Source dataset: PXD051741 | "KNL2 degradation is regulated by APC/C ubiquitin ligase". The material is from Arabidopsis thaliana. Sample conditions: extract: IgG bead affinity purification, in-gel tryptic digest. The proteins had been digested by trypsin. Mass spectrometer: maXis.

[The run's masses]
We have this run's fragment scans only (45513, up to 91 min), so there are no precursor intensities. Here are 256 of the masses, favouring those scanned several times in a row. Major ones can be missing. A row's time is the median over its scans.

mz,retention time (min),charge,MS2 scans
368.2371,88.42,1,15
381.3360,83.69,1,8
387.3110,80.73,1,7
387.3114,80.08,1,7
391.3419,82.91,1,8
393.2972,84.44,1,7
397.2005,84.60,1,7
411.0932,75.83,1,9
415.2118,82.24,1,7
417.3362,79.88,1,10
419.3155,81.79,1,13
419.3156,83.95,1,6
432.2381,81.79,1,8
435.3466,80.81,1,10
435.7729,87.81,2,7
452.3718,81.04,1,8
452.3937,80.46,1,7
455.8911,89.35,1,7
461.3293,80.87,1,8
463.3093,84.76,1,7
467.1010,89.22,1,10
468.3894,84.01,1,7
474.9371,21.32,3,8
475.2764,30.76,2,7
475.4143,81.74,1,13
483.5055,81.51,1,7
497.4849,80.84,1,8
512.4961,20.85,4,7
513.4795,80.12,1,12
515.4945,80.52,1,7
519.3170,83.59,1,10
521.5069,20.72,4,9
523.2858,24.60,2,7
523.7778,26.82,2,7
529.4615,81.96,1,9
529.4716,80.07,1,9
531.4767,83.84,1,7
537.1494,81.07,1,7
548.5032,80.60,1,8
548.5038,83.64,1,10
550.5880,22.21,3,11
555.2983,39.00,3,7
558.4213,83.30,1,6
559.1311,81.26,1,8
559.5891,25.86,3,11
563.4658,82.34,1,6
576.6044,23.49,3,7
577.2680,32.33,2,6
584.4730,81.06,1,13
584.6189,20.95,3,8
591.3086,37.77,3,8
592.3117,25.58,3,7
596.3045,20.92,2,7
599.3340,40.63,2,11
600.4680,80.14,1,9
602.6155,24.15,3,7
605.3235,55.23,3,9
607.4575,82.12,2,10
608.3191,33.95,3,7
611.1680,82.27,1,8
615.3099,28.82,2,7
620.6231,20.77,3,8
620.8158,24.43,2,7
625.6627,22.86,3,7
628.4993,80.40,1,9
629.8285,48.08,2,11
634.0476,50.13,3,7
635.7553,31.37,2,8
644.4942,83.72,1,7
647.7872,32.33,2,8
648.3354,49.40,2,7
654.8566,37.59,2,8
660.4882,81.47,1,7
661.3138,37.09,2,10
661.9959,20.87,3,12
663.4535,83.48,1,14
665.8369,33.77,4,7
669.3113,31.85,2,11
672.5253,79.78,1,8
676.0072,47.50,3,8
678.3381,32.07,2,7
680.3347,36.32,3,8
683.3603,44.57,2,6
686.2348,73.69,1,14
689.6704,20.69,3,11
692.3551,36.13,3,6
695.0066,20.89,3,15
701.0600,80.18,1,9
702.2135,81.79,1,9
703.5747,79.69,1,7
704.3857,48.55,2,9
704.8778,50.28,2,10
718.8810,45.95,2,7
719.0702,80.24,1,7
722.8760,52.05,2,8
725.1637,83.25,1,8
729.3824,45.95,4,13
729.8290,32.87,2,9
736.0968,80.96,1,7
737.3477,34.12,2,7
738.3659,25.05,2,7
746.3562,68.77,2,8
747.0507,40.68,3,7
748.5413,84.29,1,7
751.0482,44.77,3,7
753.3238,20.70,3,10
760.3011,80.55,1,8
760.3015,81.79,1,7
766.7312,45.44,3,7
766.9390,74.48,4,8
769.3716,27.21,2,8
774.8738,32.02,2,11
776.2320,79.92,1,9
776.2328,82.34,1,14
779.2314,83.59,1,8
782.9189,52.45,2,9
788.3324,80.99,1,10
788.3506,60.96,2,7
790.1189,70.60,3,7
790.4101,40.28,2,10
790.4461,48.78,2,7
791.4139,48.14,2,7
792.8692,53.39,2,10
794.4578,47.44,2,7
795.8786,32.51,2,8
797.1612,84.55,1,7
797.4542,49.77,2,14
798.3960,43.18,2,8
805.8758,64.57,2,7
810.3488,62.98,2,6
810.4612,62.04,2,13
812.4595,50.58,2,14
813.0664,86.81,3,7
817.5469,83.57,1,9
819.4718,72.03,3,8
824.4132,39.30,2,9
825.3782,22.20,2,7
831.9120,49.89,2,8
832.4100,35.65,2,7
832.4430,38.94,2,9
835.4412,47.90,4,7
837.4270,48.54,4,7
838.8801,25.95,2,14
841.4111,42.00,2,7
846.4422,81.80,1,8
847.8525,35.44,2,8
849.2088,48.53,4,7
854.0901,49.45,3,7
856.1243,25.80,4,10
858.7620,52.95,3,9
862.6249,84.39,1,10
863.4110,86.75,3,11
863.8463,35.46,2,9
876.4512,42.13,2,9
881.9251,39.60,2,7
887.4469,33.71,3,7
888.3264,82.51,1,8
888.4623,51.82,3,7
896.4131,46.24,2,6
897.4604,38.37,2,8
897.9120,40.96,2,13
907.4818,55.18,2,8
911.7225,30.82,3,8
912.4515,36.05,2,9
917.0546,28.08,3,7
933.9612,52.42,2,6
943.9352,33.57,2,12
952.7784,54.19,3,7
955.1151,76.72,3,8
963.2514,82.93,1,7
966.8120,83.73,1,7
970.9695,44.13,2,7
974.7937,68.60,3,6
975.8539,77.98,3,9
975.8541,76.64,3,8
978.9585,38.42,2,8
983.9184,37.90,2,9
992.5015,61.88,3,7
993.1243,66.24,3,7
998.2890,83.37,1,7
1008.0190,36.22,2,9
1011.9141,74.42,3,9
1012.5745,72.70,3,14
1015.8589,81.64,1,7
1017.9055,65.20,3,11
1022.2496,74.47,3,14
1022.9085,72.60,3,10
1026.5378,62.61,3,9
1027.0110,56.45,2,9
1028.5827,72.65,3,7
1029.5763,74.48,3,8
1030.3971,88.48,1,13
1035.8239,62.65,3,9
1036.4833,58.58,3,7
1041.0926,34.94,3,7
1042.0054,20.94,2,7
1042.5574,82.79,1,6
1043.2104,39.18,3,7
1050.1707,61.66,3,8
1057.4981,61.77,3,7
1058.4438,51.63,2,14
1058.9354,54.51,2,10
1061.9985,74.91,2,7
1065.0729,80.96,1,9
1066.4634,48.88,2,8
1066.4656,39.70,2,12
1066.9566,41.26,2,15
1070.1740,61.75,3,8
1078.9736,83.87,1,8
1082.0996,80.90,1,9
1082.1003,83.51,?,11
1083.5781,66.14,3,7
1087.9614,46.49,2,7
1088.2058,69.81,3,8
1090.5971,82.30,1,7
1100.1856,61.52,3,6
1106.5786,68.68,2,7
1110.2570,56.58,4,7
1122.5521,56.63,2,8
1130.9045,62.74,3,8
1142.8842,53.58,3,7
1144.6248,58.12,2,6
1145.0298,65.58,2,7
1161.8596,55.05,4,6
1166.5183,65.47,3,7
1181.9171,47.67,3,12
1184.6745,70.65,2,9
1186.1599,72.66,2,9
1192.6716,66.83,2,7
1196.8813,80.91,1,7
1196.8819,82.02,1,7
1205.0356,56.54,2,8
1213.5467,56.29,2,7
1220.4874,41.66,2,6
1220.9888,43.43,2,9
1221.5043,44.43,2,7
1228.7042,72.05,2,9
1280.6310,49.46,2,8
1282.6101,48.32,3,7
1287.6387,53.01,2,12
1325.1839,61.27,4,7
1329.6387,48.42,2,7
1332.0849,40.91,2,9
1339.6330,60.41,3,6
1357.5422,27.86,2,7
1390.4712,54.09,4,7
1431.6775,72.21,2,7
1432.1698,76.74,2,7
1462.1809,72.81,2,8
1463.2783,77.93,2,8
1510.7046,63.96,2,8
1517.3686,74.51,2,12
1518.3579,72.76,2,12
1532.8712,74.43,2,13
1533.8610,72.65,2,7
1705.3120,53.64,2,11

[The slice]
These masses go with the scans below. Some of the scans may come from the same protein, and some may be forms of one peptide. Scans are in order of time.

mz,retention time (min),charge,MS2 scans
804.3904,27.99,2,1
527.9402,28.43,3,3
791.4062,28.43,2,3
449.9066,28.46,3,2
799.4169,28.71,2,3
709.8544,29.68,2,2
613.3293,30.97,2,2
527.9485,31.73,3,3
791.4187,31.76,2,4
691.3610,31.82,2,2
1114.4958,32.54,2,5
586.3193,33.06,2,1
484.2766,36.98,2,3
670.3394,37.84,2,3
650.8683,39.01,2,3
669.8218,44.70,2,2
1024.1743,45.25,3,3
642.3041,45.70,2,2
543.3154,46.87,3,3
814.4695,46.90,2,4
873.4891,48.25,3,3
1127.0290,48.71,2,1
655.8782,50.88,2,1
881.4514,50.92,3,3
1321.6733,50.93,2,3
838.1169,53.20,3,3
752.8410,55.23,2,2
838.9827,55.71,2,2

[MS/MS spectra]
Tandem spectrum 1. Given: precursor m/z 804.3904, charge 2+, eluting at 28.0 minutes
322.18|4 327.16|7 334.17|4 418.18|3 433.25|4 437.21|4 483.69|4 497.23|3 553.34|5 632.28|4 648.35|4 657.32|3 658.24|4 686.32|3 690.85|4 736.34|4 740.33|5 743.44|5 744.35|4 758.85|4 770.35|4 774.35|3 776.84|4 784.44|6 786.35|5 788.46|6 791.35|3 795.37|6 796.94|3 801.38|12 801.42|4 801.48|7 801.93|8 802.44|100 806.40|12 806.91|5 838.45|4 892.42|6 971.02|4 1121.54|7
Sequences that fit:
- LSGASATQEDSSLVDK, 60%
- something else, 40%
Explained peaks: y6 = 648.35, precursor-H2O^2 = 795.37, y8 = 892.42, y10 = 1121.54

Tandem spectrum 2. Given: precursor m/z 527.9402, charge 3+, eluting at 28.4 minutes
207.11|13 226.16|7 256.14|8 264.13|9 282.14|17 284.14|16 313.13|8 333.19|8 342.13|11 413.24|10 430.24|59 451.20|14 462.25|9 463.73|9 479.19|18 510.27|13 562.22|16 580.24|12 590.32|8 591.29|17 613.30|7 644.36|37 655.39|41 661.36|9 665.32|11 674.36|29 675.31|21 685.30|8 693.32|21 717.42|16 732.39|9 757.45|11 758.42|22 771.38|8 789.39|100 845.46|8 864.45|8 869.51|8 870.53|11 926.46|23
Sequences that fit:
- YAPEDHTLPKPWK, 90%
Explained peaks: a2 = 207.11, y2 = 333.19, int. PED = 342.13, y3 = 430.24, int. PEDH = 479.19, int. PEDHT = 580.24, y5 = 655.39, y11^2 = 674.36, int. PEDHTL = 693.32, y7 = 869.51

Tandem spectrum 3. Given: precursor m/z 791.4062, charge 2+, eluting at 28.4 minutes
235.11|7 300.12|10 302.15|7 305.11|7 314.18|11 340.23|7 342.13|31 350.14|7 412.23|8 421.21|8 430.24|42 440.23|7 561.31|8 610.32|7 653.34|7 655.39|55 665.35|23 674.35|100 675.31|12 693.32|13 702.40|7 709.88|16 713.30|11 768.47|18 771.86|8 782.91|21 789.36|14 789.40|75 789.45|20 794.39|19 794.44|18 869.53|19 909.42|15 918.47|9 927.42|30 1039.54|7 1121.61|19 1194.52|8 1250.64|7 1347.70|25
Same neutral mass as scan 2, at another charge and at about the same time. Shared peaks include that scan's y3, y5, y7 and y11^2.
Sequences that fit:
- YAPEDHTLPKPWK, 99%
Explained peaks: b2 = 235.11, int. PED = 342.13, y3-H2O = 412.23, y3 = 430.24, y9^2 = 561.31, y5 = 655.39, y11-H2O^2 = 665.35, y11^2 = 674.35, int. PEDHTL = 693.32, y12^2 = 709.88, y6 = 768.47, y7 = 869.53, b8 = 927.42, y9 = 1121.61, y10 = 1250.64, y11 = 1347.70

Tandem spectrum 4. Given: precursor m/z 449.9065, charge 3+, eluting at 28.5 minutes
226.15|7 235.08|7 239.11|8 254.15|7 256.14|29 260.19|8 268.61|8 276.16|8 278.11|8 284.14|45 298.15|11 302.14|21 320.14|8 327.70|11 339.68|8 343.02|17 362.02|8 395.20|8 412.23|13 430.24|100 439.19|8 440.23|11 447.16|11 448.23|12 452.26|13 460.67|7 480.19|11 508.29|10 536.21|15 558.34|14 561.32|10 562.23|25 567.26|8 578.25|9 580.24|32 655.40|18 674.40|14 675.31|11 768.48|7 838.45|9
Against scan 3, the neutral mass is about 234.10 Da lighter. The peaks in common include that scan's y3, y5, y6 and y9^2.
Sequences that fit:
- PEDHTLPKPWK, 99%
Explained peaks: y3 = 430.24, y4 = 558.34, y9^2 = 561.32, b5-H2O = 562.23, b5 = 580.24, y5 = 655.40, b6-H2O = 675.31, y6 = 768.48

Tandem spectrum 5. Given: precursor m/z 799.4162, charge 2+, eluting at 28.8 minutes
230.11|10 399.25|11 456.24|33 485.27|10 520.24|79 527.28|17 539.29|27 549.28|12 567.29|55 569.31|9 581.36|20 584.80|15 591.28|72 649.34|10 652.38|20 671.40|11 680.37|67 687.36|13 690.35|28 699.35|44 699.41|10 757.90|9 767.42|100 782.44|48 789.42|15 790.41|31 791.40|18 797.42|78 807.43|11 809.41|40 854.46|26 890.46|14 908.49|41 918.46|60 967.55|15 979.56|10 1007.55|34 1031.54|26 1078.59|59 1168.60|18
Sequences that fit:
- SITQHIEVVAPM[Oxidation]EK, 99%
Explained peaks: int. TQ = 230.11, y4-CH4SO = 456.24, y4 = 520.24, y5-CH4SO = 527.28, a5 = 539.29, b5-H2O = 549.28, b5 = 567.29, y10^2 = 584.80, y5 = 591.28, a6 = 652.38, b6 = 680.37, y6 = 690.35, y12^2 = 699.35, precursor-CH4SO^2 = 767.42, y7 = 789.42, precursor-H2O^2 = 790.41, b7-H2O = 791.40, b7 = 809.41, y8-CH4SO = 854.46, b8 = 908.49, y8 = 918.46, y9-CH4SO = 967.55, a9 = 979.56, b9 = 1007.55, y9 = 1031.54, b10 = 1078.59, y10 = 1168.60

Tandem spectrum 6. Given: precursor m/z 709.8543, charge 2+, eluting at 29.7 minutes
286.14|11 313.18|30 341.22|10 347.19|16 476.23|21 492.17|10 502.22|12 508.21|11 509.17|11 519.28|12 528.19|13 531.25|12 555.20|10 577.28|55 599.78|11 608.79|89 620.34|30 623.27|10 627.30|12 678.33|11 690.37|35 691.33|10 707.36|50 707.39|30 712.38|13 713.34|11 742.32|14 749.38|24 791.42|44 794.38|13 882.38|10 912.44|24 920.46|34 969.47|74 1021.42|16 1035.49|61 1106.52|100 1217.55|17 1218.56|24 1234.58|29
Sequences that fit:
- AIQADETLTEAEK, 99%
Explained peaks: b3 = 313.18, y3 = 347.19, y4 = 476.23, y5 = 577.28, y11-H2O^2 = 608.79, y6 = 690.37, y7 = 791.42, y8 = 920.46, y9 = 1035.49, y10 = 1106.52, y11-NH3 = 1217.55, y11-NH3 13C = 1218.56, y11 = 1234.58
Likely co-fragmented peptide: STDFGYETTTAAR (2+), giving y6 = 620.34, y7 = 749.38, y8 = 912.44, y9 = 969.47

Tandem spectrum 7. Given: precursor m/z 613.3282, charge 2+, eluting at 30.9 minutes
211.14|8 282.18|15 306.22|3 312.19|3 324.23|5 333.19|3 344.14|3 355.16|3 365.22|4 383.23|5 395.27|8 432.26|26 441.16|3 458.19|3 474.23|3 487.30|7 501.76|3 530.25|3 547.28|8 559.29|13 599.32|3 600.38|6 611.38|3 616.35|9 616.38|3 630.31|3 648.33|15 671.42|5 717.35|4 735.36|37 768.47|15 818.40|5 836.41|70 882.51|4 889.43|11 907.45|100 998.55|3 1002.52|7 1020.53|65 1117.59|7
Sequences that fit:
- VEDNPALAAAVR, 90%
Explained peaks: b3 = 344.14, b4-NH3 = 441.16, b4 = 458.19, y5 = 487.30, y6 = 600.38, y7 = 671.42, y8 = 768.47, y9 = 882.51

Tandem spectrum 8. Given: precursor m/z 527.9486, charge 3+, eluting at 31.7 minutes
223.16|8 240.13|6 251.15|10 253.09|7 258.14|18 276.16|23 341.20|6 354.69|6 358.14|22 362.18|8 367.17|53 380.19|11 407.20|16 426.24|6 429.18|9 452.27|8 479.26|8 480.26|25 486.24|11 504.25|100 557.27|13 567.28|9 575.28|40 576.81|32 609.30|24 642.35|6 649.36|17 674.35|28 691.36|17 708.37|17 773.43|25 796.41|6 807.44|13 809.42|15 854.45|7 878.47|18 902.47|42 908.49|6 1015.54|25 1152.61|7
Against scan 5, the neutral mass is about 15.99 Da lighter. Shared peaks include scan 5's b5, b7 and b8. Moved by the same mass: scan 5's y4 to 504.25, y5 to 575.28, y6 to 674.35, y7 to 773.43, y8 to 902.47.
Sequences that fit:
- SITQHIEVVAPMEK, 99%
Explained peaks: int. HI-CO = 223.16, int. HI = 251.15, y2-H2O = 258.14, y2 = 276.16, int. PME = 358.14, int. HIE-H2O = 362.18, int. TQH = 367.17, int. HIE = 380.19, y3 = 407.20, int. APME = 429.18, int. HIEV = 479.26, int. ITQH = 480.26, y4-H2O = 486.24, y4 = 504.25, y5-H2O = 557.27, b5 = 567.28, y5 = 575.28, y10^2 = 576.81, y6 = 674.35, y12^2 = 691.36, y7 = 773.43, b7 = 809.42, y8 = 902.47, b8 = 908.49, y9 = 1015.54, y10 = 1152.61

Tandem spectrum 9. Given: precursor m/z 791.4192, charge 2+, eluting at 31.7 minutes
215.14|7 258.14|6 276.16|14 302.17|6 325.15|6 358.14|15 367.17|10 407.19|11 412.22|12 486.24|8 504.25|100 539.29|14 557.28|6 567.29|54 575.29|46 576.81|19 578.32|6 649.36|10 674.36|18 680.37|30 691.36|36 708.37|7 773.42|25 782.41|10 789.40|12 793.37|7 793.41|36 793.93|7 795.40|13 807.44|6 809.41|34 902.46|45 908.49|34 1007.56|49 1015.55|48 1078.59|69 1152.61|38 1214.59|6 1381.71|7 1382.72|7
The same neutral mass as scan 8, in a different charge state and at about the same time. Shared peaks include that scan's y5, y6, y7, y8, y9, y10, y10^2 and y12^2.
Sequences that fit:
- SITQHIEVVAPMEK, 99%
Explained peaks: y2-H2O = 258.14, y2 = 276.16, b3 = 302.17, int. PME = 358.14, int. TQH = 367.17, y3 = 407.19, b4-H2O = 412.22, y4-H2O = 486.24, y4 = 504.25, a5 = 539.29, y5-H2O = 557.28, b5 = 567.29, y5 = 575.29, y10^2 = 576.81, y6 = 674.36, b6 = 680.37, y12^2 = 691.36, y7 = 773.42, precursor-H2O^2 = 782.41, b7 = 809.41, y8 = 902.46, b8 = 908.49, b9 = 1007.56, y9 = 1015.55, b10 = 1078.59, y10 = 1152.61, y12 = 1381.71, y12 13C = 1382.72

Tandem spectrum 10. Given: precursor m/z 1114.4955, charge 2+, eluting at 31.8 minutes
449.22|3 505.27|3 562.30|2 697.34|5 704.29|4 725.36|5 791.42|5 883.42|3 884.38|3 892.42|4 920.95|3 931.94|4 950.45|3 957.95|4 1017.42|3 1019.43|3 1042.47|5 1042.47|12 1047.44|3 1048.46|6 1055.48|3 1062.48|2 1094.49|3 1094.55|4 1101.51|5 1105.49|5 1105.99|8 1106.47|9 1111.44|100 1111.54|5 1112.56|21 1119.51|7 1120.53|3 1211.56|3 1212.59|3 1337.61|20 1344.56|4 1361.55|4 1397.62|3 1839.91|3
Sequences that fit:
- SGPPYSNGAAN[Deamidated]GVGDSAYGAASTR, 75%
- SGPPYSN[Deamidated]GAANGVGDSAYGAASTR, 15%
The site of the modification is ambiguous.
Explained peaks for the leading candidate: y5 = 505.27, y6 = 562.30, y7 = 725.36, y9 = 883.42, b10-H2O = 884.38, b11 = 1017.42, y22^2 = 1042.47, y11 = 1055.48, y23-NH3^2 = 1062.48, precursor-H2O^2 = 1105.49, precursor-NH3^2 = 1105.99, y13 = 1211.56, y15 = 1397.62

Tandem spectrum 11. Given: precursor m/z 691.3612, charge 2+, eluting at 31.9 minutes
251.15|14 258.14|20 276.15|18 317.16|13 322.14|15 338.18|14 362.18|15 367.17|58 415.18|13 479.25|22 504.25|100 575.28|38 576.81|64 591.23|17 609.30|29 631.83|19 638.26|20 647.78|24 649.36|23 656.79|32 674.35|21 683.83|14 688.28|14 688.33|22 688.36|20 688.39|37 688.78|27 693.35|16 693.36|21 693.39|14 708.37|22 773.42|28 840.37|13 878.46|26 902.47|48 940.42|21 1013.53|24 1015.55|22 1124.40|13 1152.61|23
Relative to scan 9, the neutral mass is about 200.12 Da lighter. The peaks in common include that scan's y4, y5, y6, y7, y8, y9, y10 and y10^2. Shifted by that mass: scan 9's b5 to 367.17 (b3 here), b7 to 609.30 (b5 here), b8 to 708.37 (b6 here), b10 to 878.46 (b8 here).
Sequences that fit:
- TQHIEVVAPMEK, 99%
Explained peaks: int. HI = 251.15, y2-H2O = 258.14, y2 = 276.15, b3 = 367.17, b9-H2O^2 = 479.25, y4 = 504.25, y5 = 575.28, y10^2 = 576.81, b5 = 609.30, y11-H2O^2 = 631.83, y6 = 674.35, b6 = 708.37, y7 = 773.42, b8 = 878.46, y8 = 902.47, y9 = 1015.55, y10 = 1152.61

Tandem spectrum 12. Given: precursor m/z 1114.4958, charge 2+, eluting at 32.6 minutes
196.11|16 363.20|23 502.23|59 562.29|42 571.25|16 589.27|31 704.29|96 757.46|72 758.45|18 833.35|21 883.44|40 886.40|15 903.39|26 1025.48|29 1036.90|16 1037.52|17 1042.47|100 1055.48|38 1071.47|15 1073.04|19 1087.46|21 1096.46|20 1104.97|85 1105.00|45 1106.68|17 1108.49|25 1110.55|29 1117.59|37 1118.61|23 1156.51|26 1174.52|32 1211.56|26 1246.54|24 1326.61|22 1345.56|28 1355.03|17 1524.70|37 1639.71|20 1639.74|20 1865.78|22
Sequences that fit:
- SGPPYSN[Deamidated]GAANGVGDSAYGAASTR, 85%
- something else, 15%
Explained peaks: y3 = 363.20, b5 = 502.23, y6 = 562.29, b6-H2O = 571.25, b6 = 589.27, b7 = 704.29, y9 = 883.44, b10 = 903.39, y22^2 = 1042.47, y11 = 1055.48, b13-NH3 = 1156.51, y13 = 1211.56, b15 = 1345.56, y17 = 1524.70, y18 = 1639.74, b21 = 1865.78

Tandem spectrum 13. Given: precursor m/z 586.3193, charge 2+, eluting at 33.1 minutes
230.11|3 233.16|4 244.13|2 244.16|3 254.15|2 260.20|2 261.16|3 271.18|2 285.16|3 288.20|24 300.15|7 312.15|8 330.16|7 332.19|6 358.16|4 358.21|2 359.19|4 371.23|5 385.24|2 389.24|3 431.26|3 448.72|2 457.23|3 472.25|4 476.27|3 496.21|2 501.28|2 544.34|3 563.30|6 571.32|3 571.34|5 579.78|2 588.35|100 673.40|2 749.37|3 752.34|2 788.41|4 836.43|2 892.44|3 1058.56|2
Sequences that fit:
- IGNVDELVANK, 90%
Explained peaks: y2-NH3 = 244.13, y2 = 261.16, b3 = 285.16, y3 = 332.19, y4 = 431.26, y5 = 544.34, y6 = 673.40, y7 = 788.41, y10 = 1058.56

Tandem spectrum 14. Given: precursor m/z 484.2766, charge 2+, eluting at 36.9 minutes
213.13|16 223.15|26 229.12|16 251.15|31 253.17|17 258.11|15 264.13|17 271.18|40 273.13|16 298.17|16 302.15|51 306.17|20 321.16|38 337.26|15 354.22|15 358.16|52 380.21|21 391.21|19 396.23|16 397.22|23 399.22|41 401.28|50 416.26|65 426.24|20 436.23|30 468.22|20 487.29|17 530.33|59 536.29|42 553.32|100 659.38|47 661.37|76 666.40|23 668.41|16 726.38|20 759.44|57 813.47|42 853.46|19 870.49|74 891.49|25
Sequences that fit:
- PGFLHLQR, 99%
Explained peaks: b3 = 302.15, b7^2 = 397.22, y3 = 416.26, y4-NH3 = 536.29, y4 = 553.32, y5 = 666.40, y6 = 813.47, y7-NH3 = 853.46, y7 = 870.49

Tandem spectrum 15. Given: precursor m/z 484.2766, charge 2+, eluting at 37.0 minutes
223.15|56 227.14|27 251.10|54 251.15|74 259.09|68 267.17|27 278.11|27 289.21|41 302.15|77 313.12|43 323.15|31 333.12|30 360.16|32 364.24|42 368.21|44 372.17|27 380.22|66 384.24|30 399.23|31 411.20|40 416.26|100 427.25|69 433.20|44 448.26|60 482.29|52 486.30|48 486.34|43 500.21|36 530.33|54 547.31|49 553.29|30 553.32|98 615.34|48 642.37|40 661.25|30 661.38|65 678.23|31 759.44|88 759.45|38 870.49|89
Same precursor as scan 14 and at about the same time. Shared peaks include that scan's b3, y3, y4 and y7.
Sequences that fit:
- PGFLHLQR, 95%
Explained peaks: b3 = 302.15, y3-NH3 = 399.23, y3 = 416.26, y4 = 553.32, y7 = 870.49

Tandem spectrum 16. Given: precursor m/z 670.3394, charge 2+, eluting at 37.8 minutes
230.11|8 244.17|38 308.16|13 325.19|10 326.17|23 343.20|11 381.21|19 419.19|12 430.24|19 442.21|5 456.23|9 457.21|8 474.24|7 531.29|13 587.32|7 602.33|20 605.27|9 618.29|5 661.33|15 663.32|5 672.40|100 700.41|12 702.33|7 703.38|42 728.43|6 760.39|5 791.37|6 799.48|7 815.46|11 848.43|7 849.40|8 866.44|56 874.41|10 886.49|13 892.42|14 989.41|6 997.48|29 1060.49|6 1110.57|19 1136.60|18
Sequences that fit:
- QTLMYTATWPK, 99%
Explained peaks: b2 = 230.11, y2 = 244.17, b3-H2O = 325.19, b3-NH3 = 326.17, b3 = 343.20, y3 = 430.24, b4-H2O = 456.23, b4-NH3 = 457.21, b4 = 474.24, y4 = 531.29, y5 = 602.33, precursor-H2O^2 = 661.33, y6 = 703.38, b7-H2O = 791.37, y7-H2O = 848.43, y7 = 866.44, b8-H2O = 892.42, y8 = 997.48, y9 = 1110.57

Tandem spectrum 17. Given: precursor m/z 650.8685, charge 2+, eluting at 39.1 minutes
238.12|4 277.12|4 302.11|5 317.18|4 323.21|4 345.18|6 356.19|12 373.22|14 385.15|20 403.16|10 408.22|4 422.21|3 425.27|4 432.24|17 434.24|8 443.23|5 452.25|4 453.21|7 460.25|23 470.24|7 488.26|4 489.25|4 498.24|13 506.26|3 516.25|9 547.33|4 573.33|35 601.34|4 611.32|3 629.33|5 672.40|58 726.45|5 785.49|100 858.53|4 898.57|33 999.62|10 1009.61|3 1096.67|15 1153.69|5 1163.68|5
Sequences that fit:
- M[Oxidation]GPTILVLSPTR, 99%
Explained peaks: b3-CH4SO = 238.12, b3 = 302.11, y3-NH3 = 356.19, y3 = 373.22, b4-H2O = 385.15, b4 = 403.16, int. PTIL = 425.27, y4-NH3 = 443.23, b5-CH4SO = 452.25, y4 = 460.25, a5 = 488.26, b5-H2O = 498.24, b5 = 516.25, y5 = 573.33, a6 = 601.34, b6-H2O = 611.32, b6 = 629.33, y6 = 672.40, y7 = 785.49, y8 = 898.57, y9 = 999.62, y10 = 1096.67, y11 = 1153.69

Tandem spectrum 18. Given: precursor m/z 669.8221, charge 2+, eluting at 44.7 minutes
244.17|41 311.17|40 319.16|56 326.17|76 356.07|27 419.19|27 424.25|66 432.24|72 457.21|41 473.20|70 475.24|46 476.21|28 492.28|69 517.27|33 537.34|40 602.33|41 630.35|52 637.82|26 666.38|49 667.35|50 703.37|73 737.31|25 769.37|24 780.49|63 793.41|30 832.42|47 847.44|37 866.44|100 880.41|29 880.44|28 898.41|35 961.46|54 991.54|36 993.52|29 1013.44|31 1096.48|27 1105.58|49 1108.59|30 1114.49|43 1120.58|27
Against scan 16, this peptide measures about 1.03 Da lighter. Recurring here: that scan's y2, y5, y6 and y7. Shifted by that mass: that scan's b4 to 473.20.
Sequences that fit:
- [Gln->pyro-Glu]-QTLM[Oxidation]YTATWPK, 99%
Explained peaks: y2 = 244.17, b3 = 326.17, b4 = 473.20, y5 = 602.33, precursor-CH4SO^2 = 637.82, y6 = 703.37, b6 = 737.31, y7 = 866.44

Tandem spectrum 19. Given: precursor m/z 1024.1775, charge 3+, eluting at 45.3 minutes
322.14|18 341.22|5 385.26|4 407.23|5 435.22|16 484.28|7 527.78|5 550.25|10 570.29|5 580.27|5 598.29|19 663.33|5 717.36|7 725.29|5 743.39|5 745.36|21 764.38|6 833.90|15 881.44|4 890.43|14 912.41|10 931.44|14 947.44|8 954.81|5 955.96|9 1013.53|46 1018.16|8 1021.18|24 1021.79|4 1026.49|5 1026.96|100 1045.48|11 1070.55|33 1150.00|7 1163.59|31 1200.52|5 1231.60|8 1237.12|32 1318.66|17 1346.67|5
Sequences that fit:
- TGYLYFWNPETNVTQYEKPTPSLPPK, 90%
Explained peaks: b3 = 322.14, y3 = 341.22, a4 = 407.23, b4 = 435.22, a5 = 570.29, b5-H2O = 580.27, b5 = 598.29, a6 = 717.36, b6 = 745.36, b7 = 931.44, y18^2 = 1013.53, precursor-H2O^3 = 1018.16, b8 = 1045.48, y19^2 = 1070.55, y20^2 = 1163.59, y21^2 = 1237.12, y22^2 = 1318.66

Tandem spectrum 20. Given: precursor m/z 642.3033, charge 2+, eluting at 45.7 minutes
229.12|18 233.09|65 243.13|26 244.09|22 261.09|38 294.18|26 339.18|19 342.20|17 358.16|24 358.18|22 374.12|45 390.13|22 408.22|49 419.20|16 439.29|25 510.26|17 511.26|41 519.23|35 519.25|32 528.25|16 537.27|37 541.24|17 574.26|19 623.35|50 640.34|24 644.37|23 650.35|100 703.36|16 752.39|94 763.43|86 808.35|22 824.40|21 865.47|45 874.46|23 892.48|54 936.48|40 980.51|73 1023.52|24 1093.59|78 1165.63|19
Sequences that fit:
- EMMEIIENFK, 99%
Explained peaks: a2 = 233.09, int. EI = 243.13, int. EN = 244.09, b2 = 261.09, y2 = 294.18, b3-H2O = 374.12, y3 = 408.22, y4-H2O = 519.25, y4 = 537.27, y5 = 650.35, y6 = 763.43, y7-H2O = 874.46, y7 = 892.48, y8 = 1023.52

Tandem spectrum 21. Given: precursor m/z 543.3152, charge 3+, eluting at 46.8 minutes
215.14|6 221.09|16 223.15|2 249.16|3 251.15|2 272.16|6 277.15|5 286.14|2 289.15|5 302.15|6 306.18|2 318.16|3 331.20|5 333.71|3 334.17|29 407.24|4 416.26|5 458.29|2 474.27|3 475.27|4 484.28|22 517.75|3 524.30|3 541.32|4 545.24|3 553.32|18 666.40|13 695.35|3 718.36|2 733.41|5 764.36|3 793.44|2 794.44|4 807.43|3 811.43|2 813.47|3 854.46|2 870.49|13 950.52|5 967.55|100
Compared with scan 14, the neutral mass is about 660.39 Da heavier. Recurring here: that scan's y3, y4, y5, y6 and y7.
Sequences that fit:
- TLGYLIPGFLHLQR, 99%
Explained peaks: int. GY = 221.09, int. YL-CO = 249.16, b3 = 272.16, int. YL = 277.15, int. PGF = 302.15, y5^2 = 333.71, int. LGY = 334.17, y6^2 = 407.24, y3 = 416.26, y8^2 = 484.28, y4 = 553.32, y5 = 666.40, y6 = 813.47, y7 = 870.49, y8-NH3 = 950.52, y8 = 967.55

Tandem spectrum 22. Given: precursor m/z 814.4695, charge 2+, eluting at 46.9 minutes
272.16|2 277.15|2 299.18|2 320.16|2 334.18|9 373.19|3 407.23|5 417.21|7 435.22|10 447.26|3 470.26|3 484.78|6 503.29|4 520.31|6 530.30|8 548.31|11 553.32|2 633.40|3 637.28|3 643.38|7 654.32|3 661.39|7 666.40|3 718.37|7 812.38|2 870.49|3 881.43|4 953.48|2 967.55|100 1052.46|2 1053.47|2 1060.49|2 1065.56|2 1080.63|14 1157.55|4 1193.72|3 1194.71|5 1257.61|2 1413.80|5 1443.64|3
Same neutral mass as scan 21, at another charge and at about the same time. The peaks in common include scan 21's b3, y4, y5, y7 and y8.
Sequences that fit:
- TLGYLIPGFLHLQR, 99%
Explained peaks: b3 = 272.16, int. YL = 277.15, int. LGY = 334.18, a4 = 407.23, b4-H2O = 417.21, b4 = 435.22, int. LGYL = 447.26, a5 = 520.31, b5-H2O = 530.30, b5 = 548.31, y4 = 553.32, a6 = 633.40, b6-H2O = 643.38, b6 = 661.39, y5 = 666.40, y7 = 870.49, y8 = 967.55, y9 = 1080.63, y10 = 1193.72, y12 = 1413.80

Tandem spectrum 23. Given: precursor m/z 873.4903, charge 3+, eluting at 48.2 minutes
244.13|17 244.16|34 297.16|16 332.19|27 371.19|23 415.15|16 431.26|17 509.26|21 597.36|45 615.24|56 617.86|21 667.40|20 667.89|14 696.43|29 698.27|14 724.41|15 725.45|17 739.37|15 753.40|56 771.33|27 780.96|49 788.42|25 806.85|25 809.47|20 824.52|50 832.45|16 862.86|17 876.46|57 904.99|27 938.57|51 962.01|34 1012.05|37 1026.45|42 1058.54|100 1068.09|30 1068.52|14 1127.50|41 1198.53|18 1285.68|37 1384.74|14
Compared with scan 13, the neutral mass is about 1446.83 Da heavier. The peaks in common include scan 13's y3, y4, y7 and y10.
Sequences that fit:
- KIAADLLVNPAQVNIGNVDELVANK, 90%
Explained peaks: y2-NH3 = 244.13, int. PAQ = 297.16, y3 = 332.19, int. IAAD = 371.19, y4 = 431.26, b12^2 = 617.86, b13^2 = 667.40, b14^2 = 724.41, b7 = 725.45, b15^2 = 780.96, y7 = 788.42, b16^2 = 809.47, b8 = 824.52, b9 = 938.57, y10 = 1058.54, y12 = 1285.68, y13 = 1384.74

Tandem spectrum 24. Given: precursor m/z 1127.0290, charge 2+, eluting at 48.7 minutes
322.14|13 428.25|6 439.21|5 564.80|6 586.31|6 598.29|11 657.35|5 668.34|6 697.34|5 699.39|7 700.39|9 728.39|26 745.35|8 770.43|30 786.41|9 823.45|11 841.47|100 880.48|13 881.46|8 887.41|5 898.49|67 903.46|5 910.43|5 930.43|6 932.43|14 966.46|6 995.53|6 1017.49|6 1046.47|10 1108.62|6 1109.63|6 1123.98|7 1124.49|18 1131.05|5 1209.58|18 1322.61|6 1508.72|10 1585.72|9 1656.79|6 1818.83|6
Against scan 19, the neutral mass is about 817.47 Da lighter. The peaks in common include that scan's b3, b5 and b6.
Sequences that fit:
- TGYLYFWNPETNVTQYEK, 90%
Explained peaks: b3 = 322.14, y3 = 439.21, b5 = 598.29, y5 = 668.34, b6 = 745.35, y15^2 = 966.46, y11 = 1322.61, y12 = 1508.72, b13 = 1585.72, y14 = 1818.83

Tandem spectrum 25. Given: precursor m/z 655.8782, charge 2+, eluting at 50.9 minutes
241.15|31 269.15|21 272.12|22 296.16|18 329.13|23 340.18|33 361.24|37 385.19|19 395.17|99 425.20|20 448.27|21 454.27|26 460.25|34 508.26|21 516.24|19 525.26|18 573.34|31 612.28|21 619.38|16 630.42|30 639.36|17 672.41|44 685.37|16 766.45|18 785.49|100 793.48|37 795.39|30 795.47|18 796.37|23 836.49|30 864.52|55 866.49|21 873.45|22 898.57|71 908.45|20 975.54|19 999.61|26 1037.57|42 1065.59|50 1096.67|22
Relative to scan 17, this peptide measures about 10.02 Da heavier. Recurring here: scan 17's y4, y5, y6, y7, y8, y9 and y10. Moved by the same mass: that scan's b6 to 639.36.
Sequences that fit:
- [Delta:H(2)C(2)]-MGPTILVLSPTR, 85%
- something else, 15%
Explained peaks: b4-H2O = 395.17, y4 = 460.25, b5-H2O = 508.26, y5 = 573.34, b6 = 639.36, y6 = 672.41, y7 = 785.49, y8 = 898.57, y9 = 999.61, y10 = 1096.67

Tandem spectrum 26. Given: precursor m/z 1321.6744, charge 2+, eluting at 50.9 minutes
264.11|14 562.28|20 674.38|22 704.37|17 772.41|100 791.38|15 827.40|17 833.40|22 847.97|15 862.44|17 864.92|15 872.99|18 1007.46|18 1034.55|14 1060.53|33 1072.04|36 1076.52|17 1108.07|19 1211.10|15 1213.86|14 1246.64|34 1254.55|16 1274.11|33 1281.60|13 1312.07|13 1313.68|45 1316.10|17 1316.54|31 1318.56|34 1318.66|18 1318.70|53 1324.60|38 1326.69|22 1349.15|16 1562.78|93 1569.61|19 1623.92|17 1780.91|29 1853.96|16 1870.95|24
Sequences that fit:
- EVLSAGFSAPTPIQAQSWPIAMQGR, 90%
Explained peaks: y5 = 562.28, b7 = 704.37, y7 = 772.41, b8 = 791.38, b9 = 862.44, b11 = 1060.53, y20^2 = 1072.04, y16 = 1780.91, b18 = 1870.95

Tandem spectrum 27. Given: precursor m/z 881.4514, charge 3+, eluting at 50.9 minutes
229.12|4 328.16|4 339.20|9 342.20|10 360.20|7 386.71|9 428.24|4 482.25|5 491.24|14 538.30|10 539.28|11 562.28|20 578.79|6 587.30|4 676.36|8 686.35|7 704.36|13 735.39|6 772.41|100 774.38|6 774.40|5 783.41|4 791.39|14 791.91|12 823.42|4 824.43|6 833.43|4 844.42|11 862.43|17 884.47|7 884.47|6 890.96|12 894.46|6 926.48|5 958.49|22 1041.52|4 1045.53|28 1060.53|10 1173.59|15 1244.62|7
The same neutral mass as scan 26, in a different charge state and at about the same time. Shared peaks include that scan's b7, b8, b9, b11, y5 and y7.
Sequences that fit:
- EVLSAGFSAPTPIQAQSWPIAMQGR, 99%
Explained peaks: b2 = 229.12, int. QAQ = 328.16, int. PIQ = 339.20, b3 = 342.20, y3 = 360.20, y7^2 = 386.71, b5-H2O = 482.25, y4 = 491.24, int. PIQAQ = 538.30, b6-H2O = 539.28, y5 = 562.28, y10-NH3^2 = 578.79, y10^2 = 587.30, b7-H2O = 686.35, b7 = 704.36, y7 = 772.41, y14-NH3^2 = 783.41, b8 = 791.39, y14^2 = 791.91, y15-H2O^2 = 833.43, b9-H2O = 844.42, b9 = 862.43, y16^2 = 890.96, y17^2 = 926.48, y8 = 958.49, y9 = 1045.53, b11 = 1060.53, y10 = 1173.59, y11 = 1244.62

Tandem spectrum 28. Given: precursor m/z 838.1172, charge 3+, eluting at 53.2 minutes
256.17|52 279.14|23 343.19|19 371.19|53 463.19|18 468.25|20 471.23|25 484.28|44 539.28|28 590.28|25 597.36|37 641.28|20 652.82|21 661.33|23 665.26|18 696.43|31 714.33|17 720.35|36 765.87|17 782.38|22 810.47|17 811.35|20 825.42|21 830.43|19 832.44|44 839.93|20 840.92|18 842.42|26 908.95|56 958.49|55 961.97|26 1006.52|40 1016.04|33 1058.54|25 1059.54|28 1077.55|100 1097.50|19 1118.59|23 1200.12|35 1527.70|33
Sequences that fit:
- IAADLLVNPAQVNIGNVDELVANK plus a sodium ion in place of a proton (+21.982 Da), site not determined, 40%
- something else, 60%
Explained peaks: b3 = 256.17, a4 = 343.19, b4 = 371.19, b5 = 484.28, b6 = 597.36, b7 = 696.43, b8 = 810.47, precursor-NH3^3 = 832.44, y17^2 = 908.95, y18^2 = 958.49, y19-NH3^2 = 1006.52, y23^2 = 1200.12

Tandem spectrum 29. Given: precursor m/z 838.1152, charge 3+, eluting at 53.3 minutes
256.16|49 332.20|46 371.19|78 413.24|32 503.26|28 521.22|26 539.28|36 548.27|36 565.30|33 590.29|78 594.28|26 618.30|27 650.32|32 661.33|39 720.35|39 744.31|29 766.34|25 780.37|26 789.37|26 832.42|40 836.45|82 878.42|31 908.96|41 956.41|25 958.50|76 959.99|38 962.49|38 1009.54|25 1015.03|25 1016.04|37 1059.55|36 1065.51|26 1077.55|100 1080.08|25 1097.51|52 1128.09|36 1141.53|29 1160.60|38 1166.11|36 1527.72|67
Sequences that fit:
- IAADLLVNPAQVNIGNVDELVANK plus a sodium ion in place of a proton (+21.982 Da), site not determined, 40%
- something else, 60%
Explained peaks: b3 = 256.16, y3 = 332.20, b4 = 371.19, y9-H2O^2 = 503.26, y17^2 = 908.96, y18^2 = 958.50, y19^2 = 1015.03

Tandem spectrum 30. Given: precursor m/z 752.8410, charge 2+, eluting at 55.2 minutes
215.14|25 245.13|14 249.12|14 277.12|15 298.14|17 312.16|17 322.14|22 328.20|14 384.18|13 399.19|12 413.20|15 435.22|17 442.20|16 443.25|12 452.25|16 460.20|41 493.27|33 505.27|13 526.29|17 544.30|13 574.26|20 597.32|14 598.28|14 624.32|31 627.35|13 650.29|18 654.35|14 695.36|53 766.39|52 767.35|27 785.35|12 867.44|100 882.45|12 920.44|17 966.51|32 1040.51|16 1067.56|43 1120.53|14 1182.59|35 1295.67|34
Relative to scan 19, the neutral mass is about 1565.84 Da lighter. The peaks in common include scan 19's b3, b4 and b5.
Sequences that fit:
- TGYLYFWNPETN, 85%
- something else, 15%
Explained peaks: b3 = 322.14, b4 = 435.22, y4-H2O = 442.20, y4 = 460.20, y5 = 574.26, b5 = 598.28

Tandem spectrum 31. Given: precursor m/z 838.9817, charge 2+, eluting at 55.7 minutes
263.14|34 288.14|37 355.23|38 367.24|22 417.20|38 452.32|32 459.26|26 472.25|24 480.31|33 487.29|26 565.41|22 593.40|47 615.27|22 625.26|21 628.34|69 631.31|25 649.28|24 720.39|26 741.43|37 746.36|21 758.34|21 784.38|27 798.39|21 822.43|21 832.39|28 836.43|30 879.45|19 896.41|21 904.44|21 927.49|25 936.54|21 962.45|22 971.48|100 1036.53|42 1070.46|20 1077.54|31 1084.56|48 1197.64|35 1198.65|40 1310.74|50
Sequences that fit:
- APVVLLIDDLPLAN[Deamidated]GR, 80%
- something else, 20%
Explained peaks: b4 = 367.24, a5 = 452.32, b5 = 480.31, a6 = 565.41, b6 = 593.40, y6 = 628.34, y7 = 741.43, b9 = 936.54, y9 = 971.48, y10 = 1084.56, y11 = 1197.64, y11 13C = 1198.65, y12 = 1310.74

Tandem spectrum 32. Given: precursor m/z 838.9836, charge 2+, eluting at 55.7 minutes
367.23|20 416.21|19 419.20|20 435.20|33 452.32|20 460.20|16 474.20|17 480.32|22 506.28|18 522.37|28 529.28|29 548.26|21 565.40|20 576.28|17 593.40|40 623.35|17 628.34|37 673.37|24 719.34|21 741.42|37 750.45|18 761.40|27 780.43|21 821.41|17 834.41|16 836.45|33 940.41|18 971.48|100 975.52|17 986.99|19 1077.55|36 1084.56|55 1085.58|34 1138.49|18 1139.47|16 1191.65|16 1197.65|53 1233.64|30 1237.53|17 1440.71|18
Sequences that fit:
- APVVLLIDDLPLAN[Deamidated]GR, 80%
- something else, 20%
Explained peaks: b4 = 367.23, a5 = 452.32, b5 = 480.32, int. PVVLL = 522.37, b6 = 593.40, y6 = 628.34, y7 = 741.42, y9 = 971.48, y10 = 1084.56, y11 = 1197.65

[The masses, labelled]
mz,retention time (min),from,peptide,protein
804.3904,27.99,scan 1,LSGASATQEDSSLVDK (uncertain),"RAD17, if the peptide is right"
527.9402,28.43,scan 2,YAPEDHTLPKPWK,RH14
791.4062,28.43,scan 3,YAPEDHTLPKPWK,RH14
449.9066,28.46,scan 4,PEDHTLPKPWK,RH14
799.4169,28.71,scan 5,SITQHIEVVAPM[Oxidation]EK,RH14
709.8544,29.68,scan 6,AIQADETLTEAEK,ORTH1
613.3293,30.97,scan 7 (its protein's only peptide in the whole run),VEDNPALAAAVR,CRY1 (rests on one peptide)
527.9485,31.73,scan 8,SITQHIEVVAPMEK,RH14
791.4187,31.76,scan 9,SITQHIEVVAPMEK,RH14
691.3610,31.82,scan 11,TQHIEVVAPMEK,RH14
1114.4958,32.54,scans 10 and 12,SGPPYSN[Deamidated]GAANGVGDSAYGAASTR,RH14
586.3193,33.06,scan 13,IGNVDELVANK,RH14 (or a close relative)
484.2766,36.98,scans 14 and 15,PGFLHLQR,RH14
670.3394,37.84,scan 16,QTLMYTATWPK,RH14 (or a close relative)
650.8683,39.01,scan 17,M[Oxidation]GPTILVLSPTR,RH14 (or a close relative)
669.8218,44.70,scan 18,[Gln->pyro-Glu]-QTLM[Oxidation]YTATWPK,RH14 (or a close relative)
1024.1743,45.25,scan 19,TGYLYFWNPETNVTQYEKPTPSLPPK,RH14
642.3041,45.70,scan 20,EMMEIIENFK,ORTH1 (or a close relative)
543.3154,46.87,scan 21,TLGYLIPGFLHLQR,RH14
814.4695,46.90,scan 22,TLGYLIPGFLHLQR,RH14
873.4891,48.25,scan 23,KIAADLLVNPAQVNIGNVDELVANK,RH14 (or a close relative)
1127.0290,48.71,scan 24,TGYLYFWNPETNVTQYEK,RH14
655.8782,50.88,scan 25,[Delta:H(2)C(2)]-MGPTILVLSPTR,RH14 (or a close relative)
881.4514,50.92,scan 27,EVLSAGFSAPTPIQAQSWPIAMQGR,RH14
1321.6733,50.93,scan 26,EVLSAGFSAPTPIQAQSWPIAMQGR,RH14
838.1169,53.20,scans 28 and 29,IAADLLVNPAQVNIGNVDELVANK with a sodium ion in place of a proton (+21.982 Da); the site is not settled (only a guess),"RH14 (or a close relative), if the peptide is right"
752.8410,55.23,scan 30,TGYLYFWNPETN,RH14 (or a close relative)
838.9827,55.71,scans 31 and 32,APVVLLIDDLPLAN[Deamidated]GR (uncertain),"RAD17, if the peptide is right"

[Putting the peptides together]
- Scans 2, 3, 4, 5, 8, 9, 10, 11, 12, 13, 14, 15, 16, 17, 18, 19, 21, 22, 23, 24, 25, 26, 27 and 30: 15 peptides of DEAD-box ATP-dependent RNA helicase 14 (RH14, Q8H136). These scans cover residues 12-24, 31-56, 100-123, 172-196, 209-222, 229-240, 337-347 and 351-389 of its 619 residues. 5 of the peptides could also come from a close relative. Scans 28 and 29 may belong here too.
- Scans 6 and 20: 2 peptides of E3 ubiquitin-protein ligase ORTHRUS 1 (ORTH1, Q9FKA7). These scans cover residues 89-101 and 567-576 of its 617 residues. 1 of the peptides could also come from a close relative.